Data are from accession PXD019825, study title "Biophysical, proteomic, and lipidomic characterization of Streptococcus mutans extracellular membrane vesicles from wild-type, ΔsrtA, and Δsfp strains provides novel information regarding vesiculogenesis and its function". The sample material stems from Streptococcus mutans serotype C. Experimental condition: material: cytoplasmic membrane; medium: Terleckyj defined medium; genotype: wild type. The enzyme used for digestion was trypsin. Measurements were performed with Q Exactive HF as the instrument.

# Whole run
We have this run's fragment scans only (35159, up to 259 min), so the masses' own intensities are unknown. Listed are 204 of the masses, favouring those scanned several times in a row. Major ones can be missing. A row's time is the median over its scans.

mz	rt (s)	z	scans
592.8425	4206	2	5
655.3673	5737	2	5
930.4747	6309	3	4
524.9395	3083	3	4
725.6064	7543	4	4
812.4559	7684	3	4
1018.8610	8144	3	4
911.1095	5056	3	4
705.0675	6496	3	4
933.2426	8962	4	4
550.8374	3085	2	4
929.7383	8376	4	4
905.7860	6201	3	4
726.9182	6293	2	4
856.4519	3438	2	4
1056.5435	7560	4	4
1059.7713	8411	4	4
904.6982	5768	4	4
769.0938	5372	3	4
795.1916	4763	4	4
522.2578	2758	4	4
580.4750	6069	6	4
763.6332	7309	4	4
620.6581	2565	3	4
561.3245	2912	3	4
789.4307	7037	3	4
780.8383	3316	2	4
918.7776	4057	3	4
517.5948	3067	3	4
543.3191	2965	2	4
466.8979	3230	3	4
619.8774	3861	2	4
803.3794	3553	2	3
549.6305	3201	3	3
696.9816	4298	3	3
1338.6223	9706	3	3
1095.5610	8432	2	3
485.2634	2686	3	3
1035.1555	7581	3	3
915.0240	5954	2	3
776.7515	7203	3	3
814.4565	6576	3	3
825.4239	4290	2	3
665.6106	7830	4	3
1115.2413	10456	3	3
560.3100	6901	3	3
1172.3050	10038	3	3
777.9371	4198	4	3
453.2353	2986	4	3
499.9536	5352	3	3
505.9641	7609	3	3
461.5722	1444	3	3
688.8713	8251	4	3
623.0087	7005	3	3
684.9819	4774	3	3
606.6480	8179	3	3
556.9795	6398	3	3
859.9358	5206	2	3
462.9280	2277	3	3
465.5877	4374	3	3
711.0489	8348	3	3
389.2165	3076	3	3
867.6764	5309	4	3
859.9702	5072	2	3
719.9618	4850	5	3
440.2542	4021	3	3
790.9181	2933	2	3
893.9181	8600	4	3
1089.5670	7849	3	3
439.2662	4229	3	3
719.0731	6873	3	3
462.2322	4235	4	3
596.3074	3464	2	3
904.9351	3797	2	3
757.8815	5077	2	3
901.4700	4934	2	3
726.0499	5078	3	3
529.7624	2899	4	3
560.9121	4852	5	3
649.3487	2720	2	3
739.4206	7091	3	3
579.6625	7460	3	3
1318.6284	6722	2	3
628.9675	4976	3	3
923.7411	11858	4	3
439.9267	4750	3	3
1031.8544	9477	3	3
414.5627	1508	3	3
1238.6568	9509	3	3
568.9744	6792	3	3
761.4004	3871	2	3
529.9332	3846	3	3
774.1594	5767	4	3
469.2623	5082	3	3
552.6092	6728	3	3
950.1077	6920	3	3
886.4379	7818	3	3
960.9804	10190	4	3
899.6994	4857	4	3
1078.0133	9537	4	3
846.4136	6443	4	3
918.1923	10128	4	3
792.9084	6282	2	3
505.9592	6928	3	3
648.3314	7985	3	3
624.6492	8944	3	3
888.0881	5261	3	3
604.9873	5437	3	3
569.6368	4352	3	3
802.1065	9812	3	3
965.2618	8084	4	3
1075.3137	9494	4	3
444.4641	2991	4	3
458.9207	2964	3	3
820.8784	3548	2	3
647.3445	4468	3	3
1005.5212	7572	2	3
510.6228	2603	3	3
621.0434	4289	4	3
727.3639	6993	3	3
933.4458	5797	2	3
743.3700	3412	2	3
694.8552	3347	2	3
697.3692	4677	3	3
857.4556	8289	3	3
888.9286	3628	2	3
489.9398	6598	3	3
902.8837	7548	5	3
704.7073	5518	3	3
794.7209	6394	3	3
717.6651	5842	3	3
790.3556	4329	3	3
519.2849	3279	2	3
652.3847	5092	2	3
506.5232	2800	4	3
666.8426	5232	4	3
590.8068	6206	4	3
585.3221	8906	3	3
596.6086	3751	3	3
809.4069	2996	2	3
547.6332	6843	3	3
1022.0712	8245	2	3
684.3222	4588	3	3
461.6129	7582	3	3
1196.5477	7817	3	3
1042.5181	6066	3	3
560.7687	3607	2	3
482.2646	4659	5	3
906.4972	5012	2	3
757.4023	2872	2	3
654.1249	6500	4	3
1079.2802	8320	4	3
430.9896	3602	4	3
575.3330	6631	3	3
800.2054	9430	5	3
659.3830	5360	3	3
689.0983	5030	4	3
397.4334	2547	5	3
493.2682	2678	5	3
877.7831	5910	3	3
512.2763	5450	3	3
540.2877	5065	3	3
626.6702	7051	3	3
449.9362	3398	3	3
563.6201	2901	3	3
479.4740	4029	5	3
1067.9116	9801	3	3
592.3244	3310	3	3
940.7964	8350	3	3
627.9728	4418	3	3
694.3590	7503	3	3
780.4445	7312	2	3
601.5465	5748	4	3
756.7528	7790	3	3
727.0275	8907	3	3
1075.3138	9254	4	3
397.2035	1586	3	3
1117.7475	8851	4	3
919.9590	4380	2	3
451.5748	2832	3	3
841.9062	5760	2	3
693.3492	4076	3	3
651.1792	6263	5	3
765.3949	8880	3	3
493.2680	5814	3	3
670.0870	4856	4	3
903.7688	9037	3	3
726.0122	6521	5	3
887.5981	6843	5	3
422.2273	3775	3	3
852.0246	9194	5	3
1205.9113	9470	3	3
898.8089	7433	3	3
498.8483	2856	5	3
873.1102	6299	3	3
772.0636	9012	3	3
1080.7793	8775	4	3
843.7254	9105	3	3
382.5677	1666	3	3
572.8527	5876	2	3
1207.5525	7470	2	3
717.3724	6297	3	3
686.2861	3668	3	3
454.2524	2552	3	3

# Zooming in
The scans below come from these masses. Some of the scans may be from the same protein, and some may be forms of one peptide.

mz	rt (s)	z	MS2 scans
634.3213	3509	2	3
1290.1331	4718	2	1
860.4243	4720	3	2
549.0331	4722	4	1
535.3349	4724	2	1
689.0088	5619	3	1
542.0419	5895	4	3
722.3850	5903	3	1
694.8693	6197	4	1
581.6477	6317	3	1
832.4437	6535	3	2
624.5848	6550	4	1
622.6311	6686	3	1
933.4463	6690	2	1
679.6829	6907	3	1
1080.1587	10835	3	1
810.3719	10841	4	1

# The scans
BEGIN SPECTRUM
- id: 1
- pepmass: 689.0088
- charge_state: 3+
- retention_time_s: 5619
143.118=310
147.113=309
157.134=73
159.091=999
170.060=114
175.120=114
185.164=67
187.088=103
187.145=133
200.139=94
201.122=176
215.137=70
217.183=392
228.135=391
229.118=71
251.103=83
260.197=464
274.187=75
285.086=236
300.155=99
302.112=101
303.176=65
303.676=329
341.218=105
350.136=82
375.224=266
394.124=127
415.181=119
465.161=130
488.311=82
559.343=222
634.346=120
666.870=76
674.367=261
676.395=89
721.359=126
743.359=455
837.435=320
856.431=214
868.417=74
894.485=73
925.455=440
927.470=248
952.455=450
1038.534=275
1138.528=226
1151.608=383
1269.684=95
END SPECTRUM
Top candidate: AKAELDDLAWDYDAIDIK
Estimated confidence: 99%
Could also be: -
Protein: Arsenate reductase family protein (IGS65_000510, A0AAX1K2Y7)
Identified fragments: 147.113 y_1, 159.091 imm W, 200.139 b_2, 201.122 int(LD-CO), 229.118 int(LD), 260.197 y_2, 300.155 int(DLA), 302.112 int(WD), 350.136 int(YDA), 375.224 y_3, 394.124 int(DYD), 415.181 int(DDLA), 465.161 int(DYDA), 488.311 y_4, 559.343 y_5, 674.367 y_6, 743.359 b_7, 837.435 y_7, 856.431 b_8, 927.470 b_9, 952.455 y_8, 1138.528 y_9
Probable second peptide in the scan: VQLIGFGNFEVR (2+, m/z 689.88): 175.120 y_1, 228.135 b_2, 274.187 y_2, 341.218 b_3, 721.359 y_6, 925.455 y_8, 1038.534 y_9

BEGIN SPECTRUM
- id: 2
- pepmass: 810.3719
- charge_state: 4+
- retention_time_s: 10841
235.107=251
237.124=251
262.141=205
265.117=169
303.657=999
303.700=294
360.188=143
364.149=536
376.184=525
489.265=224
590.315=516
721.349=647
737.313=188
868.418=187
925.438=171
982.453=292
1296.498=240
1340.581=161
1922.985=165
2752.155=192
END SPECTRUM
Top candidate: SFEMLENDAQMILTYLENNGGFMTLNDK
Estimated confidence: 90%
Could also be: -
Protein: S1 RNA-binding domain-containing protein (IGS65_000640, A0AAX1K3U7)
Identified fragments: 235.107 b_2, 237.124 int(TY-CO), 262.141 y_2, 265.117 int(TY), 364.149 b_3, 376.184 y_3, 489.265 y_4, 590.315 y_5, 721.349 y_6, 737.313 b_6, 868.418 y_7, 925.438 y_8, 982.453 y_9, 1296.498 b_11

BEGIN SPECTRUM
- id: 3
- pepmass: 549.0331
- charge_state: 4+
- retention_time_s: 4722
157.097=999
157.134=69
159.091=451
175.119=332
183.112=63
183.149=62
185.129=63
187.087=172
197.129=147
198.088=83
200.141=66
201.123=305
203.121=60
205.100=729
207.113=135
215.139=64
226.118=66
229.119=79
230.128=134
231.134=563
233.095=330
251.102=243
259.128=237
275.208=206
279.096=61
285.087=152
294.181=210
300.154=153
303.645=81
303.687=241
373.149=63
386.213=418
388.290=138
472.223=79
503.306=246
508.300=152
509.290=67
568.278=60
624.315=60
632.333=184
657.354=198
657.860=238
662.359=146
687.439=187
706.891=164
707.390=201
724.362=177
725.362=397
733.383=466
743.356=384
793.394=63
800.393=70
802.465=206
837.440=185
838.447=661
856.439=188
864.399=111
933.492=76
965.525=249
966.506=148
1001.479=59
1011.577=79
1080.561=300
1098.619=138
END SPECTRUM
Relative to scan 1, this peptide measures about 128.10 Da heavier. The peaks in common include that scan's b_2, b_7 and b_8. Moved by the same mass: that scan's y_1 to 275.208 (y_2 here), y_2 to 388.290 (y_3 here), y_5 to 687.439 (y_6 here), y_6 to 802.465 (y_7 here), y_7 to 965.525 (y_8 here).
Top candidate: AKAELDDLAWDYDAIDIKK
Estimated confidence: 99%
Could also be: -
Protein: Arsenate reductase family protein (IGS65_000510, A0AAX1K2Y7)
Identified fragments: 159.091 imm W, 183.112 b_2-NH3, 200.141 b_2, 275.208 y_2, 388.290 y_3, 687.439 y_6, 743.356 b_7, 802.465 y_7, 856.439 b_8, 965.525 y_8, 1080.561 y_9

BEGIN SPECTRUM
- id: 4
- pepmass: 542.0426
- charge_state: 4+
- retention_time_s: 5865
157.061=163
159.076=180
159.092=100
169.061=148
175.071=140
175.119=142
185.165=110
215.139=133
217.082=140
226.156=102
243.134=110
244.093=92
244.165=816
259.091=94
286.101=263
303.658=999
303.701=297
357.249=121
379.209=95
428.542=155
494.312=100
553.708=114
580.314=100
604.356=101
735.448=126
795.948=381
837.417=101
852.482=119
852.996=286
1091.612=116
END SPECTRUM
Top candidate: ASSSEIEELKDQLLQHLPK
Estimated confidence: 90%
Could also be: -
Protein: HIT family protein (IGS65_006130, A0AAX1K1B9)
Identified fragments: 159.076 b_2, 226.156 y_2-H2O, 244.165 y_2, 357.249 y_3, 379.209 int(LQH), 494.312 y_4, 735.448 y_6, 795.948 y_13²⁺, 852.482 y_14²⁺, 1091.612 y_9

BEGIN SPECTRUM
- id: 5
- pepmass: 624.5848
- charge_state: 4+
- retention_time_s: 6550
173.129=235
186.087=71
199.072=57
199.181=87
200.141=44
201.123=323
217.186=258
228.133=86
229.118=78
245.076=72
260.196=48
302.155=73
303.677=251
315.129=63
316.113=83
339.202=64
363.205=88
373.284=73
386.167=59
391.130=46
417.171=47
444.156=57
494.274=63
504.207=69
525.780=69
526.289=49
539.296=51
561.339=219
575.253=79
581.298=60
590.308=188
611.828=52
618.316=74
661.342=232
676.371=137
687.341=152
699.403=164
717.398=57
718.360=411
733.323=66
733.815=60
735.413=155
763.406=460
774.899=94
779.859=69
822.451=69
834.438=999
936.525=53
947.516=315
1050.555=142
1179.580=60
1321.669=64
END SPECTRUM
Top candidate: DKLHQLSLDEAANLLASDGMLIK
Estimated confidence: 99%
Could also be: -
Protein: Arsenate reductase family protein (IGS65_000510, A0AAX1K2Y7)
Identified fragments: 173.129 int(LS-CO), 186.087 int(AN), 200.141 int(NL-CO), 201.123 int(LS), 228.133 int(NL), 229.118 int(LD), 245.076 int(DE), 260.196 y_2, 302.155 int(GML), 316.113 int(DEA), 339.202 b_3-H2O, 373.284 y_3, 386.167 int(EAAN), 391.130 int(SDGM), 494.274 b_4, 525.780 b_9²⁺, 561.339 y_5, 581.298 b_10-H2O²⁺, 590.308 b_10²⁺, 661.342 b_12²⁺, 676.371 y_6, 717.398 b_6-H2O, 718.360 b_13²⁺, 735.413 b_6, 763.406 y_7, 774.899 b_14²⁺, 822.451 b_7, 834.438 y_8, 947.516 y_9, 1050.555 b_9, 1179.580 b_10, 1321.669 b_12

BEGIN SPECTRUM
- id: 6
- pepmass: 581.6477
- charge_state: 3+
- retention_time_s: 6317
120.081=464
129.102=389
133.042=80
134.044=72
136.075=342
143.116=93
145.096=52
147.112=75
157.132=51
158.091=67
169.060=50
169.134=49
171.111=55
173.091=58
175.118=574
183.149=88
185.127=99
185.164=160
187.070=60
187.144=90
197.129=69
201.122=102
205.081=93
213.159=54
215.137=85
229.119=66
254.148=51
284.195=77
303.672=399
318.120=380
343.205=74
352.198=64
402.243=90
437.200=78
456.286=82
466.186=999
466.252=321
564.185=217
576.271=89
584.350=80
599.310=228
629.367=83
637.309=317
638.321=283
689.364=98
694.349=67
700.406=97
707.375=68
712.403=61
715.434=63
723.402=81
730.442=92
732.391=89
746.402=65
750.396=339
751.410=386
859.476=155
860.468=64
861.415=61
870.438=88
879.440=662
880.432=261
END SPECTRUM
Top candidate: no peptide assigned

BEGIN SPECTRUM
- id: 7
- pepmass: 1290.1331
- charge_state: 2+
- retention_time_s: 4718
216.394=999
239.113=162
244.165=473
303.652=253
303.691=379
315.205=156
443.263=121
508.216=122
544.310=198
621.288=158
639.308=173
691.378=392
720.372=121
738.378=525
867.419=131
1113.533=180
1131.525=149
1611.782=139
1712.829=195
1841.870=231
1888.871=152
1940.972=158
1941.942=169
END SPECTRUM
Top candidate: HTDATLVETYSAGNTDVIFTQAPK
Estimated confidence: 90%
Could also be: -
Protein: DUF1827 family protein (IGS65_005145, A0AAX1JZI8)
Identified fragments: 239.113 b_2, 244.165 y_2, 315.205 y_3, 443.263 y_4, 508.216 b_5-H2O, 544.310 y_5, 621.288 b_6-H2O, 639.308 b_6, 691.378 y_6, 720.372 b_7-H2O, 738.378 b_7, 867.419 b_8, 1113.533 b_10-H2O, 1131.525 b_10, 1611.782 y_15, 1712.829 y_16, 1841.870 y_17, 1888.871 b_18, 1940.972 y_18

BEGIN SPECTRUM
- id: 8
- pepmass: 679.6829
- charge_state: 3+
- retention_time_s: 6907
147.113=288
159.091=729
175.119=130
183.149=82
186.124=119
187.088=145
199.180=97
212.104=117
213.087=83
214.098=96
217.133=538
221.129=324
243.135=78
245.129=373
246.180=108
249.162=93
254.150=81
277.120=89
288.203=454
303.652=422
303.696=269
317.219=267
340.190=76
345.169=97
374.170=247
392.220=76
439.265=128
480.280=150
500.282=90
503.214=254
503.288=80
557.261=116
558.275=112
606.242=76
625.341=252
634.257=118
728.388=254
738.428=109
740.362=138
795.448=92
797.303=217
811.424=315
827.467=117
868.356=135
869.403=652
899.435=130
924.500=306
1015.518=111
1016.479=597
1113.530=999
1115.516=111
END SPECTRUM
Top candidate: GKGPVWWLPFEEMYAVK
Estimated confidence: 99%
Could also be: -
Protein: HIT family protein (IGS65_006130, A0AAX1K1B9)
Identified fragments: 147.113 y_1, 159.091 imm W, 186.124 b_2, 217.133 int(PF-CO), 245.129 int(PF), 246.180 y_2, 254.150 int(GPV), 277.120 int(FE), 317.219 y_3, 374.170 int(PFE), 439.265 b_5, 480.280 y_4, 503.214 int(PFEE), 557.261 y_9²⁺, 625.341 b_6, 634.257 int(PFEEM), 740.362 y_6, 811.424 b_7, 869.403 y_7, 924.500 b_8, 1016.479 y_8, 1113.530 y_9

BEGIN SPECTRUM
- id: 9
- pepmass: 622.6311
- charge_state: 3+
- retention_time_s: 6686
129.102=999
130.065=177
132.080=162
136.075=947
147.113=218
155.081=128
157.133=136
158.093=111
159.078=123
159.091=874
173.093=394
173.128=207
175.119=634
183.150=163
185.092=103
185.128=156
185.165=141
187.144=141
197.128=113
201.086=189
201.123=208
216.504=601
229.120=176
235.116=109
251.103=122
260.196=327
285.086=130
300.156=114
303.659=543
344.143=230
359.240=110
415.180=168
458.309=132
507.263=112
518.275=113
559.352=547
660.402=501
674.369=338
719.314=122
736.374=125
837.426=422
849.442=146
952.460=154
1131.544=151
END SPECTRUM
Against scan 1, this peptide measures about 199.13 Da lighter. Recurring here: scan 1's y_1, y_2, y_6, y_7 and y_8.
Top candidate: AELDDLAWDYDAIDIK
Estimated confidence: 90%
Could also be: -
Protein: Arsenate reductase family protein (IGS65_000510, A0AAX1K2Y7)
Identified fragments: 129.102 y_1-H2O, 136.075 imm Y, 147.113 y_1, 159.091 imm W, 173.093 a_2, 201.086 b_2, 260.196 y_2, 300.156 int(DLA), 344.143 int(LDD), 415.180 int(DDLA), 674.369 y_6, 837.426 y_7, 952.460 y_8

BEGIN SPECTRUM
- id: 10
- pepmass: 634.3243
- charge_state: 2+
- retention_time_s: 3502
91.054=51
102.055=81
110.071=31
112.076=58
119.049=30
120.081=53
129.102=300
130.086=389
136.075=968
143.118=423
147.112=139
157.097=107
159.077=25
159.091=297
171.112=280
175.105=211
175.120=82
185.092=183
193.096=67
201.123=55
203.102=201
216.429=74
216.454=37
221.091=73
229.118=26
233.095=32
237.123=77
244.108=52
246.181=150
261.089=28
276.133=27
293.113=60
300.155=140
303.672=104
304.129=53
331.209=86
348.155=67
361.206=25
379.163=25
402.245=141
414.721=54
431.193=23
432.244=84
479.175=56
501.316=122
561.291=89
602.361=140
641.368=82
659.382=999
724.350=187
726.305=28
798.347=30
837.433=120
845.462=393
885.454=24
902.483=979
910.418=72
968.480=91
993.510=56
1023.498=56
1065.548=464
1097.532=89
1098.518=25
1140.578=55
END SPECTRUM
Top candidate: TTYGWGTVAGVR
Estimated confidence: 99%
Could also be: -
Protein: S1 RNA-binding domain-containing protein (IGS65_000640, A0AAX1K3U7)
Identified fragments: 129.102 int(GV-CO), 136.075 imm Y, 143.118 int(VA-CO), 157.097 int(GV), 159.077 int(GT), 159.091 imm W, 171.112 int(VA), 175.105 a_2, 175.120 y_1, 185.092 b_2-H2O, 193.096 int(YG-CO), 201.123 int(TV), 203.102 b_2, 221.091 int(YG), 244.108 int(GW), 331.209 y_3, 348.155 b_3-H2O, 402.245 y_4, 414.721 y_8-NH3²⁺, 501.316 y_5, 602.361 y_6, 641.368 y_7-H2O, 659.382 y_7, 845.462 y_8, 885.454 y_9-NH3, 902.483 y_9, 1065.548 y_10

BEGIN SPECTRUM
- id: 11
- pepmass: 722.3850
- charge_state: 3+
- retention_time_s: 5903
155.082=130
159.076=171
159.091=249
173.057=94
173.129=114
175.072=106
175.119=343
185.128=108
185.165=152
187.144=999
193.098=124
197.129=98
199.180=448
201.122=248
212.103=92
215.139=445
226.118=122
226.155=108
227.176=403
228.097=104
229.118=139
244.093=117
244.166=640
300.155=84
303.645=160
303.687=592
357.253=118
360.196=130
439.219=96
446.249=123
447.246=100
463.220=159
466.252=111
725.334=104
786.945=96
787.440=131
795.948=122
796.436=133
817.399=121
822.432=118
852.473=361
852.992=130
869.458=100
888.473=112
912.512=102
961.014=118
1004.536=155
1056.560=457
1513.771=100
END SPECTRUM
The same neutral mass as scan 4, in a different charge state. The peaks in common include scan 4's b_2, y_2, y_3 and y_13²⁺.
Top candidate: ASSSEIEELKDQLLQHLPK
Estimated confidence: 90%
Could also be: -
Protein: HIT family protein (IGS65_006130, A0AAX1K1B9)
Identified fragments: 159.076 b_2, 226.155 y_2-H2O, 228.097 b_3-H2O, 244.166 y_2, 357.253 y_3, 786.945 y_13-H2O²⁺, 787.440 y_13-NH3²⁺, 795.948 y_13²⁺

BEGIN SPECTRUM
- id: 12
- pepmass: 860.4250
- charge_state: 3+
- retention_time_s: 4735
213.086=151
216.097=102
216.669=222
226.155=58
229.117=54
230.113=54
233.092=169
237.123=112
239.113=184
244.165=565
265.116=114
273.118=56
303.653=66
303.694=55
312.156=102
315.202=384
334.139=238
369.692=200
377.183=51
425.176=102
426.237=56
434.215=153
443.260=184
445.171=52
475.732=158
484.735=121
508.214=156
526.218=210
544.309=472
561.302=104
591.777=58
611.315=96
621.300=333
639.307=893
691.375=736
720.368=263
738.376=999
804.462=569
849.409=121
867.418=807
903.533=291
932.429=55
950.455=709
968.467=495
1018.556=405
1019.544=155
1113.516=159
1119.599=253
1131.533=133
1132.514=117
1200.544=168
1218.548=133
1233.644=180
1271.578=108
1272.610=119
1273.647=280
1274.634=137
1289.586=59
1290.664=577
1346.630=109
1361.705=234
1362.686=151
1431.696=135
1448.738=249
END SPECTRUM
Same neutral mass as scan 7, in a different charge state and at about the same time. Shared peaks include scan 7's b_7, b_8, b_10, y_2, y_3, y_4, y_5 and y_6.
Top candidate: HTDATLVETYSAGNTDVIFTQAPK
Estimated confidence: 99%
Could also be: -
Protein: DUF1827 family protein (IGS65_005145, A0AAX1JZI8)
Identified fragments: 216.097 int(NT), 226.155 y_2-H2O, 229.117 int(VE), 230.113 int(TQ), 237.123 int(TY-CO), 239.113 b_2, 244.165 y_2, 265.116 int(TY), 273.118 int(GNT), 315.202 y_3, 369.692 b_7²⁺, 377.183 int(FTQ), 425.176 b_4, 426.237 y_4-NH3, 434.215 b_8²⁺, 443.260 y_4, 475.732 b_9-H2O²⁺, 484.735 b_9²⁺, 508.214 b_5-H2O, 526.218 b_5, 544.309 y_5, 611.315 a_6, 621.300 b_6-H2O, 639.307 b_6, 691.375 y_6, 720.368 b_7-H2O, 738.376 b_7, 804.462 y_7, 849.409 b_8-H2O, 867.418 b_8, 903.533 y_8, 950.455 b_9-H2O, 968.467 b_9, 1018.556 y_9, 1113.516 b_10-H2O, 1119.599 y_10, 1131.533 b_10, 1200.544 b_11-H2O, 1218.548 b_11, 1233.644 y_11, 1271.578 b_12-H2O, 1273.647 y_12-NH3, 1289.586 b_12, 1290.664 y_12, 1346.630 b_13, 1361.705 y_13, 1431.696 y_14-NH3, 1448.738 y_14

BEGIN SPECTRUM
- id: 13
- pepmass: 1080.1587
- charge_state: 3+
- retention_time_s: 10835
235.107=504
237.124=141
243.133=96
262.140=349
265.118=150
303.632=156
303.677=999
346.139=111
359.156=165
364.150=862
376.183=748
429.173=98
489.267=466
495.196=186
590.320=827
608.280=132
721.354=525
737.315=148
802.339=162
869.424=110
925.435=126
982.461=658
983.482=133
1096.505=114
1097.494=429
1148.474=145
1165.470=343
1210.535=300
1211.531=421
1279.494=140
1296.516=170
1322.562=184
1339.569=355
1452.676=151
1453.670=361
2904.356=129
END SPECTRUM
The same neutral mass as scan 2, in a different charge state and at about the same time. Recurring here: that scan's b_11, y_2, y_3, y_4, y_5, y_6, y_8 and y_9.
Top candidate: SFEMLENDAQMILTYLENNGGFMTLNDK
Estimated confidence: 99%
Could also be: -
Protein: S1 RNA-binding domain-containing protein (IGS65_000640, A0AAX1K3U7)
Identified fragments: 235.107 b_2, 237.124 int(TY-CO), 243.133 int(LE), 262.140 y_2, 265.118 int(TY), 346.139 b_3-H2O, 359.156 y_3-NH3, 364.150 b_3, 376.183 y_3, 429.173 int(NDAQ), 489.267 y_4, 495.196 b_4, 590.320 y_5, 608.280 b_5, 721.354 y_6, 737.315 b_6, 925.435 y_8, 982.461 y_9, 1096.505 y_10, 1148.474 b_10-NH3, 1165.470 b_10, 1210.535 y_11, 1211.531 y_11 iso1, 1279.494 b_11-NH3, 1296.516 b_11, 1322.562 y_12-NH3, 1339.569 y_12, 1452.676 y_13

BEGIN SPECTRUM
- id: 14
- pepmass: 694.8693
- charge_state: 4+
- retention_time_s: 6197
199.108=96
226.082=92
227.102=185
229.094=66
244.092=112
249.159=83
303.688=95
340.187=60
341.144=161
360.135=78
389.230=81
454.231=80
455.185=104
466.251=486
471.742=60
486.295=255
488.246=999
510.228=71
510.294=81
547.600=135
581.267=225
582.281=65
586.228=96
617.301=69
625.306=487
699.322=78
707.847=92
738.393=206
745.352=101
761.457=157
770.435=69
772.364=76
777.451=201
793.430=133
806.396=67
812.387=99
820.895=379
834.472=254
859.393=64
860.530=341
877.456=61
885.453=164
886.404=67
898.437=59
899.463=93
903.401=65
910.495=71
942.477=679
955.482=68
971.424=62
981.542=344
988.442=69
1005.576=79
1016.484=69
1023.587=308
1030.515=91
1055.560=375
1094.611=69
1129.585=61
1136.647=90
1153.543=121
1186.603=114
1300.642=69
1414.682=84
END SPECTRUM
Top candidate: LKLTGTFVYLPENNMLGFIHPSER
Estimated confidence: 99%
Could also be: -
Protein: S1 RNA-binding domain-containing protein (IGS65_000640, A0AAX1K3U7)
Identified fragments: 199.108 int(PE-CO), 227.102 int(PE), 229.094 int(NN), 340.187 int(LPE), 360.135 int(NNM), 455.185 int(PENN), 471.742 y_8²⁺, 488.246 y_4, 547.600 y_14³⁺, 586.228 int(PENNM), 625.306 y_5, 707.847 y_12²⁺, 738.393 y_6, 761.457 b_7, 772.364 y_13²⁺, 812.387 y_14-NH3²⁺, 820.895 y_14²⁺, 860.530 b_8, 885.453 y_7, 942.477 y_8, 1005.576 b_9-H2O, 1023.587 b_9, 1055.560 y_9, 1186.603 y_10, 1300.642 y_11, 1414.682 y_12
Probable second peptide in the scan: ENPIYNQEIFGPVASIYK (3+, m/z 694.69): 244.092 b_2, 341.144 b_3, 454.231 b_4, 510.294 y_4, 777.451 y_7, 834.472 y_8, 859.393 b_7, 981.542 y_9, 988.442 b_8

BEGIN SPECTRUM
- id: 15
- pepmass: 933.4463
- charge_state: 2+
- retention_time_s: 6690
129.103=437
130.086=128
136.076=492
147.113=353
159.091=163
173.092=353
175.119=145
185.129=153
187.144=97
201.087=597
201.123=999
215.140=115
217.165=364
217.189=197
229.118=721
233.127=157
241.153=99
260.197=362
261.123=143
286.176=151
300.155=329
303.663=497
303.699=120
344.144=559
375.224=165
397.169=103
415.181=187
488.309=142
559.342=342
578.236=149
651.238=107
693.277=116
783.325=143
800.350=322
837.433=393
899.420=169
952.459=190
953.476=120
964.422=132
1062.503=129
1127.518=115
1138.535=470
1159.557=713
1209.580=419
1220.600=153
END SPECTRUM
Same neutral mass as scan 9, in a different charge state and at about the same time. Recurring here: scan 9's b_2, y_1, y_2, y_7 and y_8.
Top candidate: AELDDLAWDYDAIDIK
Estimated confidence: 99%
Could also be: -
Protein: Arsenate reductase family protein (IGS65_000510, A0AAX1K2Y7)
Identified fragments: 129.103 y_1-H2O, 130.086 y_1-NH3, 136.076 imm Y, 147.113 y_1, 159.091 imm W, 173.092 a_2, 201.087 b_2, 260.197 y_2, 286.176 a_3, 300.155 int(DLA), 344.144 int(LDD), 375.224 y_3, 415.181 int(DDLA), 488.309 y_4, 559.342 y_5, 837.433 y_7, 952.459 y_8, 1138.535 y_9, 1209.580 y_10

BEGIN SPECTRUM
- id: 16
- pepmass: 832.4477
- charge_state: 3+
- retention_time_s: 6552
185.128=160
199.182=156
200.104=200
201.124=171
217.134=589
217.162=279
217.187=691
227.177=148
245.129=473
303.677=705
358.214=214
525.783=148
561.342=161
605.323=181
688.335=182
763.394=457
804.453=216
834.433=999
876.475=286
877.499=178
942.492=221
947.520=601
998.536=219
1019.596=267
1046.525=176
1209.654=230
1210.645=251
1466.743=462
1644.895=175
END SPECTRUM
The same neutral mass as scan 5, in a different charge state and at about the same time. Recurring here: that scan's b_9²⁺, y_5, y_7, y_8 and y_9.
Top candidate: DKLHQLSLDEAANLLASDGMLIK
Estimated confidence: 60%
Could also be: -
Protein: Arsenate reductase family protein (IGS65_000510, A0AAX1K2Y7), if the peptide is right
Identified fragments: 358.214 int(MLI), 525.783 b_9²⁺, 561.342 y_5, 763.394 y_7, 834.433 y_8, 947.520 y_9

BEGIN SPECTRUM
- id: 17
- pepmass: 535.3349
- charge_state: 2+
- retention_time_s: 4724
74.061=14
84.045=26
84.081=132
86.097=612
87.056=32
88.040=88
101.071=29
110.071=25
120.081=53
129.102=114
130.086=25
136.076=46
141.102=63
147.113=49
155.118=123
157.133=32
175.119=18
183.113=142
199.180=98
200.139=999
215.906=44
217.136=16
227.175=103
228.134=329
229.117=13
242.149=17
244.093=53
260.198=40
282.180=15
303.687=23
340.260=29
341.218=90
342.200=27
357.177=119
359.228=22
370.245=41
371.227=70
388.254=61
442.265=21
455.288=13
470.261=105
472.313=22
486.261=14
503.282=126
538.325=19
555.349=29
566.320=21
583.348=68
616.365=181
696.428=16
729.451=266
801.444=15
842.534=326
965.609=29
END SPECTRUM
Top candidate: NIILLDQLK
Estimated confidence: 99%
Could also be: -
Protein: DUF1827 family protein (IGS65_005145, A0AAX1JZI8)
Identified fragments: 84.045 imm Q-NH3, 84.081 imm K-NH3, 86.097 imm L/I, 87.056 a_1, 88.040 imm D, 101.071 imm Q, 129.102 y_1-H2O, 130.086 y_1-NH3, 147.113 y_1, 199.180 int(II-CO), 200.139 a_2, 227.175 int(II), 228.134 b_2, 229.117 int(LD), 242.149 int(QL), 244.093 int(DQ), 260.198 y_2, 340.260 int(IIL), 341.218 b_3, 342.200 int(LLD), 357.177 int(LDQ), 370.245 y_3-H2O, 371.227 y_3-NH3, 388.254 y_3, 455.288 int(ILLD), 470.261 int(LLDQ), 503.282 y_4, 616.365 y_5, 729.451 y_6, 842.534 y_7

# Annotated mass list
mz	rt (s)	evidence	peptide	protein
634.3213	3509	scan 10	TTYGWGTVAGVR	S1 RNA-binding domain-containing protein (A0AAX1K3U7)
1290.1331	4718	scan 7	HTDATLVETYSAGNTDVIFTQAPK	DUF1827 family protein (A0AAX1JZI8)
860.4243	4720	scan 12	HTDATLVETYSAGNTDVIFTQAPK	DUF1827 family protein (A0AAX1JZI8)
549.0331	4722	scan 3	AKAELDDLAWDYDAIDIKK	Arsenate reductase family protein (A0AAX1K2Y7)
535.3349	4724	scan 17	NIILLDQLK	DUF1827 family protein (A0AAX1JZI8)
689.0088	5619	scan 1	AKAELDDLAWDYDAIDIK	Arsenate reductase family protein (A0AAX1K2Y7)
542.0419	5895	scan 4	ASSSEIEELKDQLLQHLPK	HIT family protein (A0AAX1K1B9)
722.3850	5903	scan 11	ASSSEIEELKDQLLQHLPK	HIT family protein (A0AAX1K1B9)
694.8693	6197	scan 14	LKLTGTFVYLPENNMLGFIHPSER	S1 RNA-binding domain-containing protein (A0AAX1K3U7)
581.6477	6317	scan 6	not assigned	-
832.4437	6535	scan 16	DKLHQLSLDEAANLLASDGMLIK (uncertain)	Arsenate reductase family protein (A0AAX1K2Y7), if the peptide is right
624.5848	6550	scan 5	DKLHQLSLDEAANLLASDGMLIK	Arsenate reductase family protein (A0AAX1K2Y7)
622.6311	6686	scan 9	AELDDLAWDYDAIDIK	Arsenate reductase family protein (A0AAX1K2Y7)
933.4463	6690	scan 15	AELDDLAWDYDAIDIK	Arsenate reductase family protein (A0AAX1K2Y7)
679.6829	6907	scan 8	GKGPVWWLPFEEMYAVK	HIT family protein (A0AAX1K1B9)
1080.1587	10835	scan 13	SFEMLENDAQMILTYLENNGGFMTLNDK	S1 RNA-binding domain-containing protein (A0AAX1K3U7)
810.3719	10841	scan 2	SFEMLENDAQMILTYLENNGGFMTLNDK	S1 RNA-binding domain-containing protein (A0AAX1K3U7)

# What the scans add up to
- Scans 1, 3, 5, 9 and 15: 4 peptides of Arsenate reductase family protein (IGS65_000510, A0AAX1K2Y7). These scans cover residues 16-34 and 71-93 of its 117 residues. Scan 16 may belong here too.
- Scans 2, 10, 13 and 14: 3 peptides of S1 RNA-binding domain-containing protein (IGS65_000640, A0AAX1K3U7). These scans cover residues 69-80, 162-185 and 217-244 of its 286 residues.
- Scans 4, 8 and 11: 2 peptides of HIT family protein (IGS65_006130, A0AAX1K1B9). These scans cover residues 113-148 of its 148 residues.
- Scans 7, 12 and 17: 2 peptides of DUF1827 family protein (IGS65_005145, A0AAX1JZI8). These scans cover residues 20-43 and 76-84 of its 100 residues.